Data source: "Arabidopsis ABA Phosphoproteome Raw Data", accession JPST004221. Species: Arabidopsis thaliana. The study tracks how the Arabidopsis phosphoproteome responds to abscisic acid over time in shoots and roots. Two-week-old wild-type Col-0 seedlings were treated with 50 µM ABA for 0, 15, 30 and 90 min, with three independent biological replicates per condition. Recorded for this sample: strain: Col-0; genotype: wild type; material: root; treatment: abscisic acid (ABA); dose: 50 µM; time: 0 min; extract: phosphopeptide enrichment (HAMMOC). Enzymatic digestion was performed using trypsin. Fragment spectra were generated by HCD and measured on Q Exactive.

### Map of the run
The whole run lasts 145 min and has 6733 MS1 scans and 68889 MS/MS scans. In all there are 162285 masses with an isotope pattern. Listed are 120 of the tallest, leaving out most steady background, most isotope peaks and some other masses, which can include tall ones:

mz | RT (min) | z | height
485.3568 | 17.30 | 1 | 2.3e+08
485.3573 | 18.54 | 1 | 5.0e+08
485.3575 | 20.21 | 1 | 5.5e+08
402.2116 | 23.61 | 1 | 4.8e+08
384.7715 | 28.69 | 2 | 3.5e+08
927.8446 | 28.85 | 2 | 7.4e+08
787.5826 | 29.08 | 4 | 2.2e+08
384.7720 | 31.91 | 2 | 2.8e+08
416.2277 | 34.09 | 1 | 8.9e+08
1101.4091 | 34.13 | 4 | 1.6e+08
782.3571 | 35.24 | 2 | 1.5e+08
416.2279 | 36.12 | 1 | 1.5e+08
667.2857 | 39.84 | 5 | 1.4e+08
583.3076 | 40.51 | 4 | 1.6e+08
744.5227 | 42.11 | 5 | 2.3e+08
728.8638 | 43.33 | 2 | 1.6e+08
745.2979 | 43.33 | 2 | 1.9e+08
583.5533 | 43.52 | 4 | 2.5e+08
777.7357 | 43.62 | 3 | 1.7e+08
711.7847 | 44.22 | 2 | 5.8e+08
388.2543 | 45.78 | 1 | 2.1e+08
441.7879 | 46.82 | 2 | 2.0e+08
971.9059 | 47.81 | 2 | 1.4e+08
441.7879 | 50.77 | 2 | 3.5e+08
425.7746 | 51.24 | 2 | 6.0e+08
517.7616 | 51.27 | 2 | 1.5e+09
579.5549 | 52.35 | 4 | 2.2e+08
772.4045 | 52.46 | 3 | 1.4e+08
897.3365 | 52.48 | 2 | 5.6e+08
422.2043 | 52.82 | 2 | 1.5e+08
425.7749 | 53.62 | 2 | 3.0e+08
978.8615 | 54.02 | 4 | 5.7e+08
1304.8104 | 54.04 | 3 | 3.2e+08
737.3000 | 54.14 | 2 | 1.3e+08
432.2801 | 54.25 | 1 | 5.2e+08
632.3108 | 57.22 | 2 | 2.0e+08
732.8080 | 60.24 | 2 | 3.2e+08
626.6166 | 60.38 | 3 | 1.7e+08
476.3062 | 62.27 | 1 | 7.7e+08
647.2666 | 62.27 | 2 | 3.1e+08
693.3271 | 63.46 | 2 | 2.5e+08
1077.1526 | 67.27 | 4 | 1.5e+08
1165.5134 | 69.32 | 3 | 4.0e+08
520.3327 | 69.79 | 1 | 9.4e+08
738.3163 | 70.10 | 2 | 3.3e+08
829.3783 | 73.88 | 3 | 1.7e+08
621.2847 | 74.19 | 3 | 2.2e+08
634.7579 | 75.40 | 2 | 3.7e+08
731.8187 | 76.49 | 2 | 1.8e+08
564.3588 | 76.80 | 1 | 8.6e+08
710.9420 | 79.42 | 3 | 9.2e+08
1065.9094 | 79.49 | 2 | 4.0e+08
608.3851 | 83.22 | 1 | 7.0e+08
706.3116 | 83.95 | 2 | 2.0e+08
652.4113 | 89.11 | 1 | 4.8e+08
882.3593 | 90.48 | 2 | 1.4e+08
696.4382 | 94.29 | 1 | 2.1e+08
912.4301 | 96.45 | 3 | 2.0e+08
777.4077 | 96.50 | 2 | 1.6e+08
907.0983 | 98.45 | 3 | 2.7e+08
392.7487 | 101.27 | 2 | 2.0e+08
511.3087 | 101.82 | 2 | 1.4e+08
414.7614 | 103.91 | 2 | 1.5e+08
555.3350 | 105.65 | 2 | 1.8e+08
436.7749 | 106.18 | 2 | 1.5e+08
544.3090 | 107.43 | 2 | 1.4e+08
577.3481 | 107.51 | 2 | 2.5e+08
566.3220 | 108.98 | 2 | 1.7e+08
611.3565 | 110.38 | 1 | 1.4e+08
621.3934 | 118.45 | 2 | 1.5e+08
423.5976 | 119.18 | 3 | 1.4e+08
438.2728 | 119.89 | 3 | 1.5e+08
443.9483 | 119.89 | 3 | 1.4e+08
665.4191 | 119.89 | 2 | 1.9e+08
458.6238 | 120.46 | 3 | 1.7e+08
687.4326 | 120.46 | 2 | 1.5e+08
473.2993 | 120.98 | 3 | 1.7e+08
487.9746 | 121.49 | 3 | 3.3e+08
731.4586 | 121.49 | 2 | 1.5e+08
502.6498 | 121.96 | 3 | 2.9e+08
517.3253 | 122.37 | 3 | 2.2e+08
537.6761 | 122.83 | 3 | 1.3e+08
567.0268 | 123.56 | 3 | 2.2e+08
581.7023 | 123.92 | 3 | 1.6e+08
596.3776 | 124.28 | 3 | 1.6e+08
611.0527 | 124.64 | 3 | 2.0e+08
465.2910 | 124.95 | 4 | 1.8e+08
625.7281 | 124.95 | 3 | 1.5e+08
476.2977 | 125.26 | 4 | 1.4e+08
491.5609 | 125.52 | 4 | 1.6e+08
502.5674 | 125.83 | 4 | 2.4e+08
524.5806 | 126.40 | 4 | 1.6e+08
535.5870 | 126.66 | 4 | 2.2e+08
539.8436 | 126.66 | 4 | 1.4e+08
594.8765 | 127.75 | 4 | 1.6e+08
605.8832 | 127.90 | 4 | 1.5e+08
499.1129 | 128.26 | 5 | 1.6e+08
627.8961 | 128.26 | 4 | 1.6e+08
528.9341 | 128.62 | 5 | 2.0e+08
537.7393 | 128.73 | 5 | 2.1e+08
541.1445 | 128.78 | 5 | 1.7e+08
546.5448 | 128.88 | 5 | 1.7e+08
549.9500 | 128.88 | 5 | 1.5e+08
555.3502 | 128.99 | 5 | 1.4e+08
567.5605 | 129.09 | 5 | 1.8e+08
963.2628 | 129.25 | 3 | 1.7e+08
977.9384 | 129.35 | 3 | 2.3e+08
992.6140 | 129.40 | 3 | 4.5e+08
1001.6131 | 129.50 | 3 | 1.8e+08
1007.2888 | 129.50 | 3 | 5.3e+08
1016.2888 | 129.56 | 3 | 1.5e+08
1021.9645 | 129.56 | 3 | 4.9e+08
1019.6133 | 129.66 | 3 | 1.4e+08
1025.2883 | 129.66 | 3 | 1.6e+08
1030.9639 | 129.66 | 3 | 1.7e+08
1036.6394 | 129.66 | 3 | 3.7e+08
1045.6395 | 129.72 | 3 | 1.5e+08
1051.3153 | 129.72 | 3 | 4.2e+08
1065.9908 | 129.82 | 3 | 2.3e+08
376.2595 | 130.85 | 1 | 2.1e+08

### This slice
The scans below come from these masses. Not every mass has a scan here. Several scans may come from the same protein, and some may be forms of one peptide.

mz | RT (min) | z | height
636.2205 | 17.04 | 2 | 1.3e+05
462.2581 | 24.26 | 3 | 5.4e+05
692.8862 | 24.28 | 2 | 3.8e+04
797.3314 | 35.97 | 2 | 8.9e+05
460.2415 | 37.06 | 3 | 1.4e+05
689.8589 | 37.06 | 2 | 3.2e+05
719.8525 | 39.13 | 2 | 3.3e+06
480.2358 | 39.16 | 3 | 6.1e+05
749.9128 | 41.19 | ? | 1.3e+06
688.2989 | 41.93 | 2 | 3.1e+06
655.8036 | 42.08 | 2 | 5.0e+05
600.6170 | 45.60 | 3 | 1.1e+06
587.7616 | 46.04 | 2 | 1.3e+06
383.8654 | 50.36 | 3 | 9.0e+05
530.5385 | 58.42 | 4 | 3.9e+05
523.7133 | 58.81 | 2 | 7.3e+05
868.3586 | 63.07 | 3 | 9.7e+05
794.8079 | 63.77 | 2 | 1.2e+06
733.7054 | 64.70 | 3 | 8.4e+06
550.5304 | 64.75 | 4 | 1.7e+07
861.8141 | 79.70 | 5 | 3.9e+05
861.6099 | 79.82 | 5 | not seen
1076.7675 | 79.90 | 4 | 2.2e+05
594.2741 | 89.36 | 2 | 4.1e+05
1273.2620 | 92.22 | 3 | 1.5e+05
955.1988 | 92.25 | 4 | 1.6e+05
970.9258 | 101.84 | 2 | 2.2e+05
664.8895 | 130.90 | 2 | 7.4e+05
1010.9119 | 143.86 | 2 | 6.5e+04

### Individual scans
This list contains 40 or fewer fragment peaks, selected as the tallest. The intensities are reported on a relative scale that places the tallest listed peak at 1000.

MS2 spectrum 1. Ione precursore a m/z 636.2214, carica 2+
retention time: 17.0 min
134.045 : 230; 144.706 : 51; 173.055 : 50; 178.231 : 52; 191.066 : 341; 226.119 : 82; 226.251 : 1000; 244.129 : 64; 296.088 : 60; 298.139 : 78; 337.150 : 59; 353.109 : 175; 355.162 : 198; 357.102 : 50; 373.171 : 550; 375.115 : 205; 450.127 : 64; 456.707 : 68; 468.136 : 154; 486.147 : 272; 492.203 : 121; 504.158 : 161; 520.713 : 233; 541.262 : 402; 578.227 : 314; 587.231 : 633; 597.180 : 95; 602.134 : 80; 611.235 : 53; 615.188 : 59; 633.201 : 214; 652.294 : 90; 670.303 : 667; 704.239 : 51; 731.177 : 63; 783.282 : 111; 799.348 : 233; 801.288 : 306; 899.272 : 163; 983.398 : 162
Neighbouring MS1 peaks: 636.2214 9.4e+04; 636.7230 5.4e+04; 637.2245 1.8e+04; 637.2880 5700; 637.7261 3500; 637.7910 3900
Match: KDEPAEES[Phospho]DGD 0.99
Explained peaks:
134.045 → y1
173.055 → y2-H2O
191.066 → y2
226.119 → b2-H2O
244.129 → b2
298.139 → internal-EPA
355.162 → b3-H2O
373.171 → b3
375.115 → y4-H3PO4
492.203 → b9-H3PO4++
504.158 → y5-H3PO4
520.713 → b10-H3PO4++
541.262 → b5
587.231 → p-H3PO4++
602.134 → y5
633.201 → y6-H3PO4
652.294 → b6-H2O
670.303 → b6
704.239 → y7-H3PO4
731.177 → y6
799.348 → b7
801.288 → y8-H3PO4
899.272 → y8
983.398 → b9-H3PO4

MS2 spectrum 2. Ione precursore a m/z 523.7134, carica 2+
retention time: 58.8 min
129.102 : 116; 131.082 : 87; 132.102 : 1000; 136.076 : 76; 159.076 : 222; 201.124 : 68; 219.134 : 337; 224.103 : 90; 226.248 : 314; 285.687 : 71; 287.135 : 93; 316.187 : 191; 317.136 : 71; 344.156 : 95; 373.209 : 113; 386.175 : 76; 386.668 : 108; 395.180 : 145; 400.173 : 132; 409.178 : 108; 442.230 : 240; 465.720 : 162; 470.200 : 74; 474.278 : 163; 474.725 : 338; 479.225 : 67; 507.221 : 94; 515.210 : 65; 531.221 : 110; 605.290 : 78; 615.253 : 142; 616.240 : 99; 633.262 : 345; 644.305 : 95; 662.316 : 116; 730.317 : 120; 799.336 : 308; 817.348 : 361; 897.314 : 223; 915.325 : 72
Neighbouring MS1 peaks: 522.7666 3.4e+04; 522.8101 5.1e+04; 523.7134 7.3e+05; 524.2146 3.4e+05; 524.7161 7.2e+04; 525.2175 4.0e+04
Match: TGQGYS[Phospho]GPSL 0.99
Explained peaks:
131.082 → a2
132.102 → y1
136.076 → immonium Y
159.076 → b2
201.124 → y2-H2O
219.134 → y2
287.135 → b3
316.187 → y3
344.156 → b4
373.209 → y4
442.230 → y5-H3PO4
474.725 → p-H3PO4++
479.225 → a5
507.221 → b5
605.290 → y6-H3PO4
633.262 → b7-H3PO4
662.316 → y7-H3PO4
730.317 → b8-H3PO4
817.348 → b9-H3PO4
897.314 → b9-H2O
915.325 → b9

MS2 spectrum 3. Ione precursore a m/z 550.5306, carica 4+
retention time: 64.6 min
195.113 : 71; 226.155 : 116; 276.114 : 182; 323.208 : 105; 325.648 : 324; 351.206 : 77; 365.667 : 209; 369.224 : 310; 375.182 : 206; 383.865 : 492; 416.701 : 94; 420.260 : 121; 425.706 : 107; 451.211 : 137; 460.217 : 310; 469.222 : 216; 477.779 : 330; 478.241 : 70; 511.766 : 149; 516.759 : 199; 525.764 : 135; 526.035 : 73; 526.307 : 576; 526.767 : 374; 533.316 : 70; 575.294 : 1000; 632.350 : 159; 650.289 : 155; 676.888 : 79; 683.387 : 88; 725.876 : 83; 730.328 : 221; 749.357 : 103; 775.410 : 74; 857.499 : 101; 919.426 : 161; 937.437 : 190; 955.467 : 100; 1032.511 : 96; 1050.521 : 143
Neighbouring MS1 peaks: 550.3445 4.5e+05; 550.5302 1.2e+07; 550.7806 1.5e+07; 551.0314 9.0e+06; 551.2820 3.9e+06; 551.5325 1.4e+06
Match: PSDNHVVTSLPPPKPPS[Phospho]PPR 0.99
Explained peaks:
195.113 → internal-PP
226.155 → internal-PK
276.114 → b5++
323.208 → internal-PPK
325.648 → b6++
365.667 → y6++
369.224 → y3
375.182 → b7++
383.865 → y10+++
416.701 → b8-H2O++
420.260 → internal-PPPK
425.706 → b8++
460.217 → b9-H2O++
469.222 → b9++
477.779 → y9-H3PO4++
478.241 → y8++
516.759 → b10-H2O++
525.764 → b10++
526.035 → p-H3PO4++++
526.307 → y10-H3PO4++
526.767 → y9++
575.294 → y10++
632.350 → y6-H3PO4
650.289 → b6
676.888 → y13-H3PO4++
725.876 → y13++
730.328 → y6
749.357 → b7
775.410 → y14++
857.499 → y8-H3PO4
919.426 → b9-H2O
937.437 → b9
955.467 → y8
1032.511 → b10-H2O
1050.521 → b10

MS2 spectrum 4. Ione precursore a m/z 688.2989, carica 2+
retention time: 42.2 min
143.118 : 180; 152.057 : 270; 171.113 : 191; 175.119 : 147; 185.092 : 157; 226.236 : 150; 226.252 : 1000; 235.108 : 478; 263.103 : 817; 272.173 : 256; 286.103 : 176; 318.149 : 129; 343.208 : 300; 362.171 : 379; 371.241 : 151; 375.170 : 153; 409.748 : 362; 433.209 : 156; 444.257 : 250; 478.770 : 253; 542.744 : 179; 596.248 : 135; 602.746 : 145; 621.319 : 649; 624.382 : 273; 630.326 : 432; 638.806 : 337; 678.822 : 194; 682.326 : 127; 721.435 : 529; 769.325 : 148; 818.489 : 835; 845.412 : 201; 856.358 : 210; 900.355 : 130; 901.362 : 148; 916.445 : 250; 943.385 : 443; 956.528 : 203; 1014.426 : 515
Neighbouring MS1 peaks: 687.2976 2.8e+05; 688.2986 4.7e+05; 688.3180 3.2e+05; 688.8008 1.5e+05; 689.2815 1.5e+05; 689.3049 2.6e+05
Match: DFVASSGSSS[Phospho]PVR 0.65 / DFVASSGSS[Phospho]SPVR 0.15 / DFVASSGS[Phospho]SSPVR 0.15
The doubt is over which residue is modified.
Explained peaks, assuming the first:
175.119 → y1
235.108 → a2
263.103 → b2
362.171 → b3
371.241 → y3
433.209 → b4
769.325 → y7
845.412 → y9-H3PO4
856.358 → y8
916.445 → y10-H3PO4
943.385 → y9
1014.426 → y10

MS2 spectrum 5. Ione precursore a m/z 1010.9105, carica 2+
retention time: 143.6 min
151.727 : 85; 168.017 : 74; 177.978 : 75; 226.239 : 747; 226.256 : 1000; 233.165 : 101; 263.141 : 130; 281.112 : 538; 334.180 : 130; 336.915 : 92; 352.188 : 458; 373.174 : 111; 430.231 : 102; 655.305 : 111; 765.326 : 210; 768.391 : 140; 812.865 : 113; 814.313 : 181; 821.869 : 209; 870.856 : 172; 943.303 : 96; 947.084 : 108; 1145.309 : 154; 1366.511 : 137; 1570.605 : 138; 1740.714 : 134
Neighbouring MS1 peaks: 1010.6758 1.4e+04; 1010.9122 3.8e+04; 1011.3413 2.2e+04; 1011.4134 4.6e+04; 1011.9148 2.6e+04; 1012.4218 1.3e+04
Match: KDEPAEES[Phospho]DGDLGFGLFD 0.90
Explained peaks:
281.112 → y2
373.174 → b3
655.305 → y6
765.326 → b15-H3PO4++
768.391 → y7
814.313 → b15++
821.869 → b16-H3PO4++
870.856 → b16++
1366.511 → b12
1570.605 → b14
1740.714 → b16

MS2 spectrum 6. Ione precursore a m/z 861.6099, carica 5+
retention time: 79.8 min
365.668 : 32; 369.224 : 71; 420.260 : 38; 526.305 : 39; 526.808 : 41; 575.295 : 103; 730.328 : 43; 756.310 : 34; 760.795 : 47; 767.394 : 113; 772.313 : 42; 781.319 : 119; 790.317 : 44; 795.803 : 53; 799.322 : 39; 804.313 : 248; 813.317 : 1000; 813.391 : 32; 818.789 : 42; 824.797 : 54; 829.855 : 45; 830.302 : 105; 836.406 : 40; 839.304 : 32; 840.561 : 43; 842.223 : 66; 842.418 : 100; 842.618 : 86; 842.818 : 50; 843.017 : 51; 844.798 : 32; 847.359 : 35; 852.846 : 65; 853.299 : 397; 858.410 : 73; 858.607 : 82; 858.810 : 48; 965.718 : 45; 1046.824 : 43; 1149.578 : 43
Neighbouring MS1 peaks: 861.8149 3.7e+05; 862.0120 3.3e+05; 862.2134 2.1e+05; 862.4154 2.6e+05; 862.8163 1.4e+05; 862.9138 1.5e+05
Compared with scan 3, this peptide measures about 2104.92 Da heavier. Shared peaks include that scan's y3, y6, y6++ and y10++.
Match: AGGPYGGQQQYWQQQNASRPSDNHVVTSLPPPKPPS[Phospho]PPR 0.60 / another sequence or form 0.40
Explained peaks:
365.668 → y6++
369.224 → y3
526.305 → y10-H3PO4++
526.808 → y10-H3PO4++ M+1
575.295 → y10++
730.328 → y6
1149.578 → y10

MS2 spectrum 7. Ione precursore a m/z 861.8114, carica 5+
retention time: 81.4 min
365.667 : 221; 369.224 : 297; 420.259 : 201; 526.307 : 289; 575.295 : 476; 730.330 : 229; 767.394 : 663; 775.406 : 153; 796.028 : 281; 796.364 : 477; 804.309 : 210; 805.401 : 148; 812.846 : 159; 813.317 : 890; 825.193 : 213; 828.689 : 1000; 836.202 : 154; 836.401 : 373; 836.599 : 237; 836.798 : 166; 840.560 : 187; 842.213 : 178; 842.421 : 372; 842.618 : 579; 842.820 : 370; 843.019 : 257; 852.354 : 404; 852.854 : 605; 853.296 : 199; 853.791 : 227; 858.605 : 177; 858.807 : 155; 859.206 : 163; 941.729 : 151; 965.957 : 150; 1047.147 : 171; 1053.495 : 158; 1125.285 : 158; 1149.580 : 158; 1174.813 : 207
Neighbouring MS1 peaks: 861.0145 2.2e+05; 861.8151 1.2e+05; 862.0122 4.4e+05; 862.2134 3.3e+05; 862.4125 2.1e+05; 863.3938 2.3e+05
Match: AGGPYGGQQQYWQQQNASRPSDN[Deamidated]HVVTSLPPPKPPS[Phospho]PPR 0.15 / AGGPYGGQQQYWQQQN[Deamidated]ASRPSDNHVVTSLPPPKPPS[Phospho]PPR 0.15 / AGGPYGGQQQYWQQQNASRPSDNHVVTSLPPPKPPS[Phospho]PPR isolated at M+1 0.10 / another sequence or form 0.60
Either deamidation, or the instrument picked a heavier isotope.
Explained peaks, assuming the first:
365.667 → y6++
369.224 → y3
526.307 → y10-H3PO4++
575.295 → y10++
730.330 → y6
775.406 → y14++
836.202 → y37^5
836.401 → y37^5 M+1
836.599 → y37^5 M+2
836.798 → y37^5 M+3
842.213 → p-H3PO4^5
842.421 → p-H3PO4^5 M+1
842.618 → p-H3PO4^5 M+2
842.820 → p-H3PO4^5 M+3
1149.580 → y10

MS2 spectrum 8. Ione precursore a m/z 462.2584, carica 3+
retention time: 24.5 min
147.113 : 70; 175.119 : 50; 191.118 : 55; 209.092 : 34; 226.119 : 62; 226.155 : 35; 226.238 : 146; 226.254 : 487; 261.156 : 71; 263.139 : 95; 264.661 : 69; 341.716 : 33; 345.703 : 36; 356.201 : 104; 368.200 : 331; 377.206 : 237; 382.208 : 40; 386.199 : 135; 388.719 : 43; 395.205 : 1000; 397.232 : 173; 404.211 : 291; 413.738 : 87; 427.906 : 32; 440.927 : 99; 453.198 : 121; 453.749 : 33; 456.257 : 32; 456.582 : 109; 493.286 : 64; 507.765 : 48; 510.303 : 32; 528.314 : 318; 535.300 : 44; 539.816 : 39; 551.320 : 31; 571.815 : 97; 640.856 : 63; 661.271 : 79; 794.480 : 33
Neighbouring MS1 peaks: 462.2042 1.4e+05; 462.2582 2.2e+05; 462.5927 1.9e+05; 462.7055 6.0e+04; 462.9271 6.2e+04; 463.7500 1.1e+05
Match: NKKPEIM[Oxidation]PGLNK 0.90
Explained peaks:
147.113 → y1
226.119 → b2-NH3
261.156 → y2
264.661 → y5++
440.927 → p-CH4SO+++
456.257 → p-H2O+++
456.582 → p-NH3+++
507.765 → y9++
528.314 → y5
539.816 → y10-CH4SO++
571.815 → y10++

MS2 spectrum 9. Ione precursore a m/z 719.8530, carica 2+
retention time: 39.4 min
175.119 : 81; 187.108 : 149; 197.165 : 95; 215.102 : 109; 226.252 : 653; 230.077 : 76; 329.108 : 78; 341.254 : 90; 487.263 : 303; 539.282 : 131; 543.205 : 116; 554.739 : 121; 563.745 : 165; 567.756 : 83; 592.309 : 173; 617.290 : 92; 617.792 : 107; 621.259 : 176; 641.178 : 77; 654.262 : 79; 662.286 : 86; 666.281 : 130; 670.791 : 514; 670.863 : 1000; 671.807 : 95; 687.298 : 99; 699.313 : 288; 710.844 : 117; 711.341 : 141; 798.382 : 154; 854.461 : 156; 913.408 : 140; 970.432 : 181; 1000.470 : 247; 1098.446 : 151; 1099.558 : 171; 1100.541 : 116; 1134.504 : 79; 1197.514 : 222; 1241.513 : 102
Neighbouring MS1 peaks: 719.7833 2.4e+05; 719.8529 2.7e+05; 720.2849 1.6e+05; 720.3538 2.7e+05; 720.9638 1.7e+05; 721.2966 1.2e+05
Match: KIVSDLES[Phospho]PTNR 0.90
Explained peaks:
175.119 → y1
341.254 → b3
487.263 → y4
654.262 → y5
670.863 → p-H3PO4++
710.844 → p-H2O++
711.341 → p-NH3++
854.461 → b8-H3PO4
1000.470 → y9-H3PO4
1098.446 → y9
1197.514 → y10

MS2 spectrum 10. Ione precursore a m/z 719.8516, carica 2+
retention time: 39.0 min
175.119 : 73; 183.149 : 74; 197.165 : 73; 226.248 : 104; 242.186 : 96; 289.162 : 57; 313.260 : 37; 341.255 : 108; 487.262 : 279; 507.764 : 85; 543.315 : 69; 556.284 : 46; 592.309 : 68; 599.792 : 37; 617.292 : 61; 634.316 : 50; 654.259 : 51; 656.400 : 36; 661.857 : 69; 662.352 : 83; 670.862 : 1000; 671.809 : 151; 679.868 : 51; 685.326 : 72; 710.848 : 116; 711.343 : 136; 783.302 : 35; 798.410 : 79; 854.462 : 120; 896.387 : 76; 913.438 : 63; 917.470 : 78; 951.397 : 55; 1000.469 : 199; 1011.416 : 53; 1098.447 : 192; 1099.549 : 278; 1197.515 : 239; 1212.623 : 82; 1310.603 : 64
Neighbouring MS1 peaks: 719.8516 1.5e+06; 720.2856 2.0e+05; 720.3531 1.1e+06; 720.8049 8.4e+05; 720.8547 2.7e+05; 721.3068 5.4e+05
The same precursor as scan 9 and at about the same time. Recurring here: that scan's b3, y1, y4, y5, y9 and y10.
Match: KIVSDLES[Phospho]PTNR 0.99
Explained peaks:
175.119 → y1
242.186 → b2
289.162 → y2
313.260 → a3
341.255 → b3
487.262 → y4
543.315 → b5
556.284 → y5-H3PO4
654.259 → y5
656.400 → b6
670.862 → p-H3PO4++
685.326 → y6-H3PO4
710.848 → p-H2O++
711.343 → p-NH3++
783.302 → y6
798.410 → y7-H3PO4
854.462 → b8-H3PO4
896.387 → y7
913.438 → y8-H3PO4
1000.469 → y9-H3PO4
1011.416 → y8
1098.447 → y9
1197.515 → y10
1212.623 → y11-H3PO4
1310.603 → y11

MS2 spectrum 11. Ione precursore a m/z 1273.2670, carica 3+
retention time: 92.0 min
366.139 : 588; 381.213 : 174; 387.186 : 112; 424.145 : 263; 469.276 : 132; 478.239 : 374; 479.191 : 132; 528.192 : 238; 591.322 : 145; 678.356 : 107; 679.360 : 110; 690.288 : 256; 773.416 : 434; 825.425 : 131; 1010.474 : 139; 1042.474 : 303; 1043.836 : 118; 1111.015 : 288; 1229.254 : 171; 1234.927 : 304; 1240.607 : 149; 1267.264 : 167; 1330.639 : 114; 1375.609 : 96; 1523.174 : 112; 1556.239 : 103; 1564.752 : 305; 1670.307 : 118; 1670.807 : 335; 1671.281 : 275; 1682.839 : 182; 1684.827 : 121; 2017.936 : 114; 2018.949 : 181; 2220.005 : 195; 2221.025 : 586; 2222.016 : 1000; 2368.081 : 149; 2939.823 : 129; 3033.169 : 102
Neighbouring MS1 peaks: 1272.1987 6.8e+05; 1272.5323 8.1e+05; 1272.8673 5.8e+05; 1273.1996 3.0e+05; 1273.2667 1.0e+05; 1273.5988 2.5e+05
Match: LPST[Phospho]PNPPSSTPANDSHLNQPDQNDLQVPSDLVSR 0.30 / LPS[Phospho]TPNPPSSTPANDSHLNQPDQNDLQVPSDLVSR 0.30 / another sequence or form 0.40
The doubt is over which residue is modified.
Explained peaks, assuming the first:
381.213 → b4-H3PO4
479.191 → b4
690.288 → b6
773.416 → y7
1240.607 → p-H3PO4+++
1267.264 → p-H2O+++
1523.174 → b28++
1556.239 → y29-NH3++
1564.752 → y29++
1670.307 → y31++
1670.807 → y31++ M+1
1682.839 → y15

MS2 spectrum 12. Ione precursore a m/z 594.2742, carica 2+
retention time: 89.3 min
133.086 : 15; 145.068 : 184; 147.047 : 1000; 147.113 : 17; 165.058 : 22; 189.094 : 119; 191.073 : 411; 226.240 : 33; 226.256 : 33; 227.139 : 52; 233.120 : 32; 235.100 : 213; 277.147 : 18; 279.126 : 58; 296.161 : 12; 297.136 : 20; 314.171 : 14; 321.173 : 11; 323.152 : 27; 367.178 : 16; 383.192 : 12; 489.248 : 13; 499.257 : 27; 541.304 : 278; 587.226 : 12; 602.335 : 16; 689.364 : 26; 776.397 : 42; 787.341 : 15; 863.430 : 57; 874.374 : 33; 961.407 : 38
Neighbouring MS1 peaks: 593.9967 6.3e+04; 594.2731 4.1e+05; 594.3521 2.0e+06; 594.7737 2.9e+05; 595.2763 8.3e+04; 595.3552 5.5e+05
Match: [Acetyl]-ALSSSLS[Phospho]C[Carbamidomethyl]IK 0.90
Explained peaks:
147.113 → y1
227.139 → b2
296.161 → b3-H2O
314.171 → b3
383.192 → b4-H2O
489.248 → y4-H3PO4
587.226 → y4
602.335 → y5-H3PO4
689.364 → y6-H3PO4
776.397 → y7-H3PO4
787.341 → y6
863.430 → y8-H3PO4
874.374 → y7
961.407 → y8

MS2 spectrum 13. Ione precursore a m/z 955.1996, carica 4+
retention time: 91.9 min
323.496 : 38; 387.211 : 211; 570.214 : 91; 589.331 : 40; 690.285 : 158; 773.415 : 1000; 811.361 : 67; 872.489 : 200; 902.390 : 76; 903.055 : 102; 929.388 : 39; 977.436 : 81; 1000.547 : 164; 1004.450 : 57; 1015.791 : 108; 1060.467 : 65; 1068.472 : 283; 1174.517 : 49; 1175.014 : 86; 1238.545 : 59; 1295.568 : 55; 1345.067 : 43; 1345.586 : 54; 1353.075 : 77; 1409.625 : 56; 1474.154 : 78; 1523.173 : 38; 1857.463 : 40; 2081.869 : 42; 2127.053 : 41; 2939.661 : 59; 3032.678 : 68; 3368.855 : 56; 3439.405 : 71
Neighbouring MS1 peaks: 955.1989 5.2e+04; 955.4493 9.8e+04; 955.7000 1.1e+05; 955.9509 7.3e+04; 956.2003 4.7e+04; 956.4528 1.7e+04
Match: LPST[Phospho]PNPPSSTPANDSHLNQPDQNDLQVPSDLVSR 0.50 / LPS[Phospho]TPNPPSSTPANDSHLNQPDQNDLQVPSDLVSR 0.30 / another sequence or form 0.20
The doubt is over which residue is modified.
Explained peaks, assuming the first:
387.211 → y7++
570.214 → internal-PDQND
589.331 → y5
690.285 → b6
773.415 → y7
872.489 → y8
1000.547 → y9
1004.450 → b19++
1068.472 → b20++
1174.517 → b22++
1175.014 → b22++ M+1
1238.545 → b23++
1295.568 → b24++
1353.075 → b25++
1409.625 → b26++
1523.173 → b28++

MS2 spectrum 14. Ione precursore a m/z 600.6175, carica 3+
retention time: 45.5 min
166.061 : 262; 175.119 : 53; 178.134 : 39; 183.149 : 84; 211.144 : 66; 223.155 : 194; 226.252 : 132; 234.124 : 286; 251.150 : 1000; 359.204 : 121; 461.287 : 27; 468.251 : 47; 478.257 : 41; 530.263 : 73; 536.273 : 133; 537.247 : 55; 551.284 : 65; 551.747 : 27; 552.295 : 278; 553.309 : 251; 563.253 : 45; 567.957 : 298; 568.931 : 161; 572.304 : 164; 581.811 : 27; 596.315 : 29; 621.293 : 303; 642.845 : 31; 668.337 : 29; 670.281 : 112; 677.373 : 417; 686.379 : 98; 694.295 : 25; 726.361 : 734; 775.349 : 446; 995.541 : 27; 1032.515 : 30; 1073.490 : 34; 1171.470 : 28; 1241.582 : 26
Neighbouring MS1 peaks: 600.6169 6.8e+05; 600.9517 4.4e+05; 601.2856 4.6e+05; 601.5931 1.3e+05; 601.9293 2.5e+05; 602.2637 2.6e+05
Match: LHPLPAPGS[Phospho]RPAS[Phospho]PSR 0.90
Explained peaks:
175.119 → y1
183.149 → internal-PL-CO
211.144 → internal-PL
223.155 → a2
251.150 → b2
359.204 → y3
461.287 → b4
537.247 → y10-H3PO4++
567.957 → p-H3PO4+++
596.315 → y6-H3PO4
621.293 → y12-H3PO4++
670.281 → y12++
694.295 → y6
726.361 → y14-H3PO4++
775.349 → y14++
1073.490 → y10-H3PO4
1171.470 → y10
1241.582 → y12-H3PO4

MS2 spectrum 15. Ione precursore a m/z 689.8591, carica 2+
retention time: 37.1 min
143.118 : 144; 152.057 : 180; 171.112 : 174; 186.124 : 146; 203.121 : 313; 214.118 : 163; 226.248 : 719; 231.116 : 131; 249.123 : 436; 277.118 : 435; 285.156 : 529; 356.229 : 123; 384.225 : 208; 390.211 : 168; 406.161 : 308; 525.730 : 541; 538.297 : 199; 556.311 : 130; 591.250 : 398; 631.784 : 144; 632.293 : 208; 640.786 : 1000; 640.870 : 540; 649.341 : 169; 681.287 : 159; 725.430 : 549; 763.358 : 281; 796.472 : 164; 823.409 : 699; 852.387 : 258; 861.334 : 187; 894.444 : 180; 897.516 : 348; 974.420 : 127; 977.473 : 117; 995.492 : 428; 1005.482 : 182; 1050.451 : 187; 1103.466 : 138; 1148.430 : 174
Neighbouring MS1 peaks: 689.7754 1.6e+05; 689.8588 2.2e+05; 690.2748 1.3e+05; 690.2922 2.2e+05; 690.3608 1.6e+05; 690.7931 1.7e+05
Match: AVNVTAPGGGS[Phospho]LKK 0.90
Explained peaks:
143.118 → a2
171.112 → b2
285.156 → b3
356.229 → a4
384.225 → b4
538.297 → b6-H2O
556.311 → b6
640.870 → p-H3PO4++
725.430 → y8-H3PO4
796.472 → y9-H3PO4
823.409 → y8
894.444 → y9
897.516 → y10-H3PO4
977.473 → y10-H2O
995.492 → y10

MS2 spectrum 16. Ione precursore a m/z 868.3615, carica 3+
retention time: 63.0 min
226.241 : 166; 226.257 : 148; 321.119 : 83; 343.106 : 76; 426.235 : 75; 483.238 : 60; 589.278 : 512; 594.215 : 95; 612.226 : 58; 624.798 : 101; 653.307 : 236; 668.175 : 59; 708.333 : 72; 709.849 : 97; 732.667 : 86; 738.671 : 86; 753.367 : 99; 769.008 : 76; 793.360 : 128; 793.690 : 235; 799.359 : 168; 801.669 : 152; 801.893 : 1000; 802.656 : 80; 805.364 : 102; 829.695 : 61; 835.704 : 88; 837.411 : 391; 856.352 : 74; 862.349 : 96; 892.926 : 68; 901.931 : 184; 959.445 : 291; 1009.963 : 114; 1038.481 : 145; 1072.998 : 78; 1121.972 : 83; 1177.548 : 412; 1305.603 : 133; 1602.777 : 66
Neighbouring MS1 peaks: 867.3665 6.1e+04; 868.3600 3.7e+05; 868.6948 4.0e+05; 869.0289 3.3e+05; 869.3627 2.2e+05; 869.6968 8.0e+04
Match: EAC[Carbamidomethyl]S[Phospho]GTDEAPSLGAPDEKFEQER 0.99
Explained peaks:
343.106 → b3-H2O
426.235 → internal-PSLGA
483.238 → y7++
589.278 → y9++
624.798 → y10++
653.307 → y11++
668.175 → b6-H2O
708.333 → y5
709.849 → y12++
753.367 → y13++
801.669 → y21+++
801.893 → y14++
835.704 → p-H3PO4+++
837.411 → y15++
862.349 → p-H2O+++
892.926 → y16-H2O++
901.931 → y16++
959.445 → y17++
1009.963 → y18++
1038.481 → y19++
1072.998 → y20-H3PO4++
1121.972 → y20++
1177.548 → y9
1305.603 → y11
1602.777 → y14

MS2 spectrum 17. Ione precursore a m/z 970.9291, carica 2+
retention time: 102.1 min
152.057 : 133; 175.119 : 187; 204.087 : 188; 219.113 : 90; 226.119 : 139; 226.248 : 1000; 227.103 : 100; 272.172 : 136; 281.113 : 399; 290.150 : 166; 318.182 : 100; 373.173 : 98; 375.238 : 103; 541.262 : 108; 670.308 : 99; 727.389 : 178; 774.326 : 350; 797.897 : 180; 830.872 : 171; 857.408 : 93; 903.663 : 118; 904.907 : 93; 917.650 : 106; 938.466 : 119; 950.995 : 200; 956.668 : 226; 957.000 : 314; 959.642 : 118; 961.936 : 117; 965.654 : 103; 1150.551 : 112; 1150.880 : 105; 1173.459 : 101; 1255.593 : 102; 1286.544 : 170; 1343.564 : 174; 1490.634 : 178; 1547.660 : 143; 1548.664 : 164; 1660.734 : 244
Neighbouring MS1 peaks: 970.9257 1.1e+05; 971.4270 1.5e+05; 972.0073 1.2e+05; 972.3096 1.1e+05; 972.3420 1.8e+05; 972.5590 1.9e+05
Relative to scan 5, the neutral mass is about 79.96 Da lighter. The peaks in common include scan 5's b3 and y2. Shifted by that mass, divided by the ion's charge: that scan's b12 to 1286.544, b14 to 1490.634, b15++ to 774.326, b16 to 1660.734, b16++ to 830.872.
Match: KDEPAEESDGDLGFGLFD 0.99
Explained peaks:
226.119 → b2-H2O
227.103 → b2-NH3
281.113 → y2
318.182 → internal-LGF
373.173 → b3
541.262 → b5
670.308 → b6
774.326 → b15++
830.872 → b16++
1173.459 → b11
1286.544 → b12
1343.564 → b13
1490.634 → b14
1547.660 → b15
1548.664 → b15 M+1
1660.734 → b16

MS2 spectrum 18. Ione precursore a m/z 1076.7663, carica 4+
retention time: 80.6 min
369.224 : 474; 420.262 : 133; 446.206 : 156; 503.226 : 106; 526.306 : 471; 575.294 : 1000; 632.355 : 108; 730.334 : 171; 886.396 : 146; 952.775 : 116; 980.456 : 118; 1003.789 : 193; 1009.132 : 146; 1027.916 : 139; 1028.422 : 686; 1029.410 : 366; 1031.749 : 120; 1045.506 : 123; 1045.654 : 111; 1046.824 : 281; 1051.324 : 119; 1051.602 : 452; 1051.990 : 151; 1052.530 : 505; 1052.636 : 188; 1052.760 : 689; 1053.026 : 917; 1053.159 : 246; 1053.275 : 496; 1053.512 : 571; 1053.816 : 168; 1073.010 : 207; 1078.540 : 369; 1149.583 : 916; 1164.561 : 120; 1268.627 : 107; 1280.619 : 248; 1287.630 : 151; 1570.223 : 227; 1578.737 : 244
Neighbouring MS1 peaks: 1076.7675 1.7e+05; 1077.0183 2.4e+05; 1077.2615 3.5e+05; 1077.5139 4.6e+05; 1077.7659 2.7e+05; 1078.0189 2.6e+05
Compared with scan 3, this peptide measures about 2104.94 Da heavier. Shared peaks include that scan's y3, y6 and y10++.
Match: AGGPYGGQQQYWQQQNASRPSDNHVVTSLPPPKPPS[Phospho]PPR 0.60 / another sequence or form 0.40
Explained peaks:
369.224 → y3
420.262 → internal-PPPK
446.206 → b5
503.226 → b6
526.306 → y10-H3PO4++
575.294 → y10++
632.355 → y6-H3PO4
730.334 → y6
1051.602 → y10-H3PO4
1052.530 → y9
1149.583 → y10

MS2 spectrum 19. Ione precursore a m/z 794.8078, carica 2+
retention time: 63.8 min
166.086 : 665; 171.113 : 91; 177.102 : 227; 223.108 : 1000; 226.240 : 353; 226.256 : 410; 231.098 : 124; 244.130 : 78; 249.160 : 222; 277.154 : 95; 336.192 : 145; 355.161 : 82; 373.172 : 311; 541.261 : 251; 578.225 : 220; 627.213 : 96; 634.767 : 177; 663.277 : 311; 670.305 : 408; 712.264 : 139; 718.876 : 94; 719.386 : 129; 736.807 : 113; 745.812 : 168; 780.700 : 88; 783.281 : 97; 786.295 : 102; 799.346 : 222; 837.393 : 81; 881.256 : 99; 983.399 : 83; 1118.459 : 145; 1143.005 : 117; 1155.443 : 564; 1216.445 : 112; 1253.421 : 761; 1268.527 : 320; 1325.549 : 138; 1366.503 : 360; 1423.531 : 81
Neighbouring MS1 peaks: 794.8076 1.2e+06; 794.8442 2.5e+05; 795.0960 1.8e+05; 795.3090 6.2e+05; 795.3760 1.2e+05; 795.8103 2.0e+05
Against scan 1, this peptide measures about 317.17 Da heavier. Shared peaks include that scan's b2, b3, b5, b6 and b7. Moved by the same mass: that scan's y8 to 1216.445 (y11 here).
Match: KDEPAEES[Phospho]DGDLGF 0.99
Explained peaks:
166.086 → y1
171.113 → internal-LG
223.108 → y2
244.130 → b2
336.192 → y3
355.161 → b3-H2O
373.172 → b3
541.261 → b5
578.225 → b11-H3PO4++
627.213 → b11++
634.767 → b12-H3PO4++
663.277 → b13-H3PO4++
670.305 → b6
712.264 → b13++
745.812 → p-H3PO4++
786.295 → p-NH3++
799.346 → b7
983.399 → b9-H3PO4
1118.459 → y11-H3PO4
1155.443 → b11-H3PO4
1216.445 → y11
1253.421 → b11
1268.527 → b12-H3PO4
1325.549 → b13-H3PO4
1366.503 → b12
1423.531 → b13

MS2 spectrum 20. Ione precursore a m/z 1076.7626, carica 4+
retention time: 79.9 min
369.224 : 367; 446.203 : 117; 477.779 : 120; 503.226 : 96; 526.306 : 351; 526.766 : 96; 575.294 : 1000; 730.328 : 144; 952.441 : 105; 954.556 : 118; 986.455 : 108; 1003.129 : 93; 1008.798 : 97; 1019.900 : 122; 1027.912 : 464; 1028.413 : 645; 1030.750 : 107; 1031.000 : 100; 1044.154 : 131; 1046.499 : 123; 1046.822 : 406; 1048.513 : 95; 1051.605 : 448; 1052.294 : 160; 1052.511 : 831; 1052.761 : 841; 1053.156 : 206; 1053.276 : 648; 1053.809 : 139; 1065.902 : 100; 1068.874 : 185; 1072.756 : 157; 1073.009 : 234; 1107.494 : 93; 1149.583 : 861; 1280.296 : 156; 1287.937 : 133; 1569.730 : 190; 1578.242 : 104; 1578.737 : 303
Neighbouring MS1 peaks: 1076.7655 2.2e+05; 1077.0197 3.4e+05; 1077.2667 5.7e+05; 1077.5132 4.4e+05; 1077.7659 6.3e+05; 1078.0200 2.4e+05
Against scan 3, the neutral mass is about 2104.93 Da heavier. The peaks in common include scan 3's y3, y6, y9++ and y10++. Moved by the same mass, divided by the ion's charge: that scan's b10++ to 1578.242 (b29++ here).
Match: AGGPYGGQQQYWQQQNASRPSDNHVVTSLPPPKPPS[Phospho]PPR 0.60 / another sequence or form 0.40
Explained peaks:
369.224 → y3
446.203 → b5
477.779 → y9-H3PO4++
503.226 → b6
526.306 → y10-H3PO4++
526.766 → y9++
575.294 → y10++
730.328 → y6
954.556 → y9-H3PO4
1051.605 → y10-H3PO4
1107.494 → b11
1149.583 → y10
1569.730 → b29-NH3++
1578.242 → b29++
1578.737 → b29++ M+1

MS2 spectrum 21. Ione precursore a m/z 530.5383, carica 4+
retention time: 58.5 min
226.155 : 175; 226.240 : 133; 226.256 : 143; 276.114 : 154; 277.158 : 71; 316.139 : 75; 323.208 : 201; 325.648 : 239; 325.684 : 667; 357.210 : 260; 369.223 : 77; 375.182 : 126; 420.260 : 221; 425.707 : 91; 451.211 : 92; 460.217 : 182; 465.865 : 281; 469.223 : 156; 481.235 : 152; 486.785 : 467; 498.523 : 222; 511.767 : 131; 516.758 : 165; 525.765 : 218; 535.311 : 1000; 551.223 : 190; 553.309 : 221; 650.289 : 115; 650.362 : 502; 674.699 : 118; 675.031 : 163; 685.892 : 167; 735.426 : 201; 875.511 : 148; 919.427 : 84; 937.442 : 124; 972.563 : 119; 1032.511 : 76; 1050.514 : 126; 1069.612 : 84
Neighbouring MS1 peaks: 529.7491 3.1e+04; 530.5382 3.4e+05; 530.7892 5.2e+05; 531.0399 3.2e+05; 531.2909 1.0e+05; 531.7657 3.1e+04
Compared with scan 3, this peptide measures about 79.97 Da lighter. Recurring here: that scan's b6++, b7++, b8++, b9, b9++, b10, b10++ and y3. Moved by the same mass, divided by the ion's charge: that scan's y6 to 650.362, y6++ to 325.684, y8 to 875.511, y9++ to 486.785, y10++ to 535.311.
Match: PSDNHVVTSLPPPKPPSPPR 0.99
Explained peaks:
226.155 → internal-PK
276.114 → b5++
277.158 → y5++
323.208 → internal-PPK
325.648 → b6++
325.684 → y6++
357.210 → y10+++
369.223 → y3
375.182 → b7++
420.260 → internal-PPPK
425.707 → b8++
460.217 → b9-H2O++
469.223 → b9++
486.785 → y9++
516.758 → b10-H2O++
525.765 → b10++
535.311 → y10++
551.223 → b5
553.309 → y5
650.289 → b6
650.362 → y6
674.699 → y19+++
675.031 → y19+++ M+1
685.892 → y13++
735.426 → y14++
875.511 → y8
919.427 → b9-H2O
937.442 → b9
972.563 → y9
1032.511 → b10-H2O
1050.514 → b10
1069.612 → y10

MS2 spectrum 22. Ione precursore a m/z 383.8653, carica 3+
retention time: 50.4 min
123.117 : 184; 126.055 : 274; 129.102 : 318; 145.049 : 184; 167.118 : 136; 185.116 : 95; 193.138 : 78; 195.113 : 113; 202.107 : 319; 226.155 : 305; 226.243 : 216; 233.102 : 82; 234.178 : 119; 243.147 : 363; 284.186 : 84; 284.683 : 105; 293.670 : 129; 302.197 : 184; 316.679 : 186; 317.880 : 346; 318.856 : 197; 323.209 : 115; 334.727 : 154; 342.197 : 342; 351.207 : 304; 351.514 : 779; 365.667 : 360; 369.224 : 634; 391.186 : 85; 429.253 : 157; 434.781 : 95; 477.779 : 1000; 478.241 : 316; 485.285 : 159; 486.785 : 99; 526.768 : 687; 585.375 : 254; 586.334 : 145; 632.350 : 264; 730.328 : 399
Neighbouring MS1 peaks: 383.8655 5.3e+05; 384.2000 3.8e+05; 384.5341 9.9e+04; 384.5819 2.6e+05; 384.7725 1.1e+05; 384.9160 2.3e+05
Compared with scan 3, this peptide measures about 1049.52 Da lighter. The peaks in common include that scan's y3, y6, y6++, y8++ and y9++.
Match: PPPKPPS[Phospho]PPR 0.75 / another sequence or form 0.25
Explained peaks:
167.118 → a2
185.116 → y3++
195.113 → b2
226.155 → internal-PK
316.679 → y6-H3PO4++
323.209 → internal-PPK
342.197 → b7-H3PO4++
351.207 → p-H3PO4+++
351.514 → y9+++
365.667 → y6++
369.224 → y3
391.186 → b7++
429.253 → y8-H3PO4++
477.779 → y9-H3PO4++
478.241 → y8++
526.768 → y9++
632.350 → y6-H3PO4
730.328 → y6

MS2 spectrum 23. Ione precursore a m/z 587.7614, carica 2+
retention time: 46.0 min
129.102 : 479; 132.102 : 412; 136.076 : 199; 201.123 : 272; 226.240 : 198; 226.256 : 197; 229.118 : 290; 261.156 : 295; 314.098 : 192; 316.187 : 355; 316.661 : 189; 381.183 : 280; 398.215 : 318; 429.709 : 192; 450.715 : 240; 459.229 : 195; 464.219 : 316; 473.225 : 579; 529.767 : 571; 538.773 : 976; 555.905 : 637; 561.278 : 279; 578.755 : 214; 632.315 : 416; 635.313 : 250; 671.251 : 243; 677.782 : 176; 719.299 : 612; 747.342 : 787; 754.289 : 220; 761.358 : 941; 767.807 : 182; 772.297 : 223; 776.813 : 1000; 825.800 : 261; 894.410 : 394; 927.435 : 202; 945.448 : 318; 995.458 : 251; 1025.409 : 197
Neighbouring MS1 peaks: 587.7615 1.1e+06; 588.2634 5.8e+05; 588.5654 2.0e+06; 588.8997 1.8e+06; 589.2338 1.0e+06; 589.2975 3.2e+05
Relative to scan 2, this peptide measures about 128.10 Da heavier. Shared peaks include that scan's y1 and y3. Moved by the same mass: scan 2's b5 to 635.313 (b6 here).
Match: KTGQGYS[Phospho]GPSL 0.90
Explained peaks:
132.102 → y1
136.076 → immonium Y
201.123 → y2-H2O
316.187 → y3
381.183 → b8-H3PO4++
429.709 → b9-H3PO4++
473.225 → b10-H3PO4++
538.773 → p-H3PO4++
578.755 → p-H2O++
635.313 → b6
761.358 → b8-H3PO4
945.448 → b10-H3PO4
1025.409 → b10-H2O

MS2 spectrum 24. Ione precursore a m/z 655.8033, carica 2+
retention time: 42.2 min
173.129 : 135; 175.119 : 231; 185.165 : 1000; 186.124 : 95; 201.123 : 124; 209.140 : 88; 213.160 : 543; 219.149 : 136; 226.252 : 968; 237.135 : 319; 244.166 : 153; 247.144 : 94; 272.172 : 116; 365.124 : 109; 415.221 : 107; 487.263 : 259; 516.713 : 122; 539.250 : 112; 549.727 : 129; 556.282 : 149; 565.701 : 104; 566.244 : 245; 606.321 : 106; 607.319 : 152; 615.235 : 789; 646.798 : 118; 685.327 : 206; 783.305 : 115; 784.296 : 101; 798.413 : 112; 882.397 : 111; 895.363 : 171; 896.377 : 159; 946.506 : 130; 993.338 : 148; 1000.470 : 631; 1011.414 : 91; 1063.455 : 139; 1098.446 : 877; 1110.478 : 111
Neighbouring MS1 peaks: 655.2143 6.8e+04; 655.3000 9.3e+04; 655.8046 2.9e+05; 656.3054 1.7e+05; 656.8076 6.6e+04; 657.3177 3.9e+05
Against scan 10, this peptide measures about 128.10 Da lighter. Shared peaks include scan 10's y1, y4, y6, y8 and y9. Moved by the same mass: that scan's b3 to 213.160 (b2 here), b5 to 415.221 (b4 here).
Match: IVSDLES[Phospho]PTNR 0.99
Explained peaks:
175.119 → y1
185.165 → a2
213.160 → b2
415.221 → b4
487.263 → y4
549.727 → y9++
556.282 → y5-H3PO4
646.798 → p-H2O++
685.327 → y6-H3PO4
783.305 → y6
798.413 → y7-H3PO4
1000.470 → y9-H3PO4
1011.414 → y8
1098.446 → y9

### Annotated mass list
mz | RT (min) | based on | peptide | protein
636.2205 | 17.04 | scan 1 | KDEPAEES[Phospho]DGD | RPP1A (or a close relative)
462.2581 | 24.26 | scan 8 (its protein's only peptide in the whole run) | NKKPEIM[Oxidation]PGLNK | B12D protein (A0A178V7L9) (rests on one peptide)
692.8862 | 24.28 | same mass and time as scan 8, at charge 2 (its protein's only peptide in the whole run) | NKKPEIM[Oxidation]PGLNK | B12D protein (A0A178V7L9) (rests on one peptide)
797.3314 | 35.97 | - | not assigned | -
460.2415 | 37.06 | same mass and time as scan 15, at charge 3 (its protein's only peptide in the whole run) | AVNVTAPGGGS[Phospho]LKK | CSP1 (rests on one peptide)
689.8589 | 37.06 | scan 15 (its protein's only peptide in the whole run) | AVNVTAPGGGS[Phospho]LKK | CSP1 (rests on one peptide)
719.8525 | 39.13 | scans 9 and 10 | KIVSDLES[Phospho]PTNR | hypothetical protein (A0A7G2FJB3)
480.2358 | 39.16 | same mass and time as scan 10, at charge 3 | KIVSDLES[Phospho]PTNR | hypothetical protein (A0A7G2FJB3)
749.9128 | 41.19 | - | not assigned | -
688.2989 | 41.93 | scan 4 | DFVASSGSSS[Phospho]PVR (site uncertain) | hypothetical protein (A0A7G2FJB3)
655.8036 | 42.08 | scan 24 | IVSDLES[Phospho]PTNR | hypothetical protein (A0A7G2FJB3)
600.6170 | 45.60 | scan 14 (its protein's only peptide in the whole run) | LHPLPAPGS[Phospho]RPAS[Phospho]PSR | AUG8 (rests on one peptide)
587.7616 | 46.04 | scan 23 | KTGQGYS[Phospho]GPSL | PERK1
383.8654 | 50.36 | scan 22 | PPPKPPS[Phospho]PPR (uncertain) | PERK1, if the peptide is right
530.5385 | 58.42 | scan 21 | PSDNHVVTSLPPPKPPSPPR | PERK1
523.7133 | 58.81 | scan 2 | TGQGYS[Phospho]GPSL | PERK1
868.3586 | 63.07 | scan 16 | EAC[Carbamidomethyl]S[Phospho]GTDEAPSLGAPDEKFEQER | ALY3
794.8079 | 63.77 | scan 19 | KDEPAEES[Phospho]DGDLGF | RPP1A (or a close relative)
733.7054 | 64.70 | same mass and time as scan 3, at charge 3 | PSDNHVVTSLPPPKPPS[Phospho]PPR | PERK1
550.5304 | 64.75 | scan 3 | PSDNHVVTSLPPPKPPS[Phospho]PPR | PERK1
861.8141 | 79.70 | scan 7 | AGGPYGGQQQYWQQQNASRPSDN[Deamidated]HVVTSLPPPKPPS[Phospho]PPR (only a guess) | PERK1, if the peptide is right
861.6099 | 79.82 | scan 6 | AGGPYGGQQQYWQQQNASRPSDNHVVTSLPPPKPPS[Phospho]PPR (uncertain) | PERK1, if the peptide is right
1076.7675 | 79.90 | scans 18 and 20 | AGGPYGGQQQYWQQQNASRPSDNHVVTSLPPPKPPS[Phospho]PPR (uncertain) | PERK1, if the peptide is right
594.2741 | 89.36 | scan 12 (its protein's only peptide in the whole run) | [Acetyl]-ALSSSLS[Phospho]C[Carbamidomethyl]IK | TIR domain-containing protein (A0A178UNL4) (rests on one peptide)
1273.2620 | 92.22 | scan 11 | LPST[Phospho]PNPPSSTPANDSHLNQPDQNDLQVPSDLVSR (only a guess) | ALY3, if the peptide is right
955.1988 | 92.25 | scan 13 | LPST[Phospho]PNPPSSTPANDSHLNQPDQNDLQVPSDLVSR (uncertain) | ALY3, if the peptide is right
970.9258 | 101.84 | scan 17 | KDEPAEESDGDLGFGLFD | RPP1A (or a close relative)
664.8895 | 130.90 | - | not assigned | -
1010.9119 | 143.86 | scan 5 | KDEPAEES[Phospho]DGDLGFGLFD | RPP1A (or a close relative)

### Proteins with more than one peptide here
- Scans 1, 5, 17 and 19: 3 peptides of Large ribosomal subunit protein P1w (RPP1A, Q8LCW9). These scans cover residues 95-112 of its 112 residues. Each could also come from a close relative.
- Scans 2, 3, 21 and 23: 3 peptides of Proline-rich receptor-like protein kinase PERK1 (PERK1, Q9LV48). These scans cover residues 207-226 and 642-652 of its 652 residues. Scans 6, 7, 18, 20 and 22 may belong here too.
- Scans 4, 9, 10 and 24: 3 peptides of hypothetical protein (AT9943_LOCUS22209, A0A7G2FJB3). These scans cover residues 535-547 and 597-608 of its 1039 residues.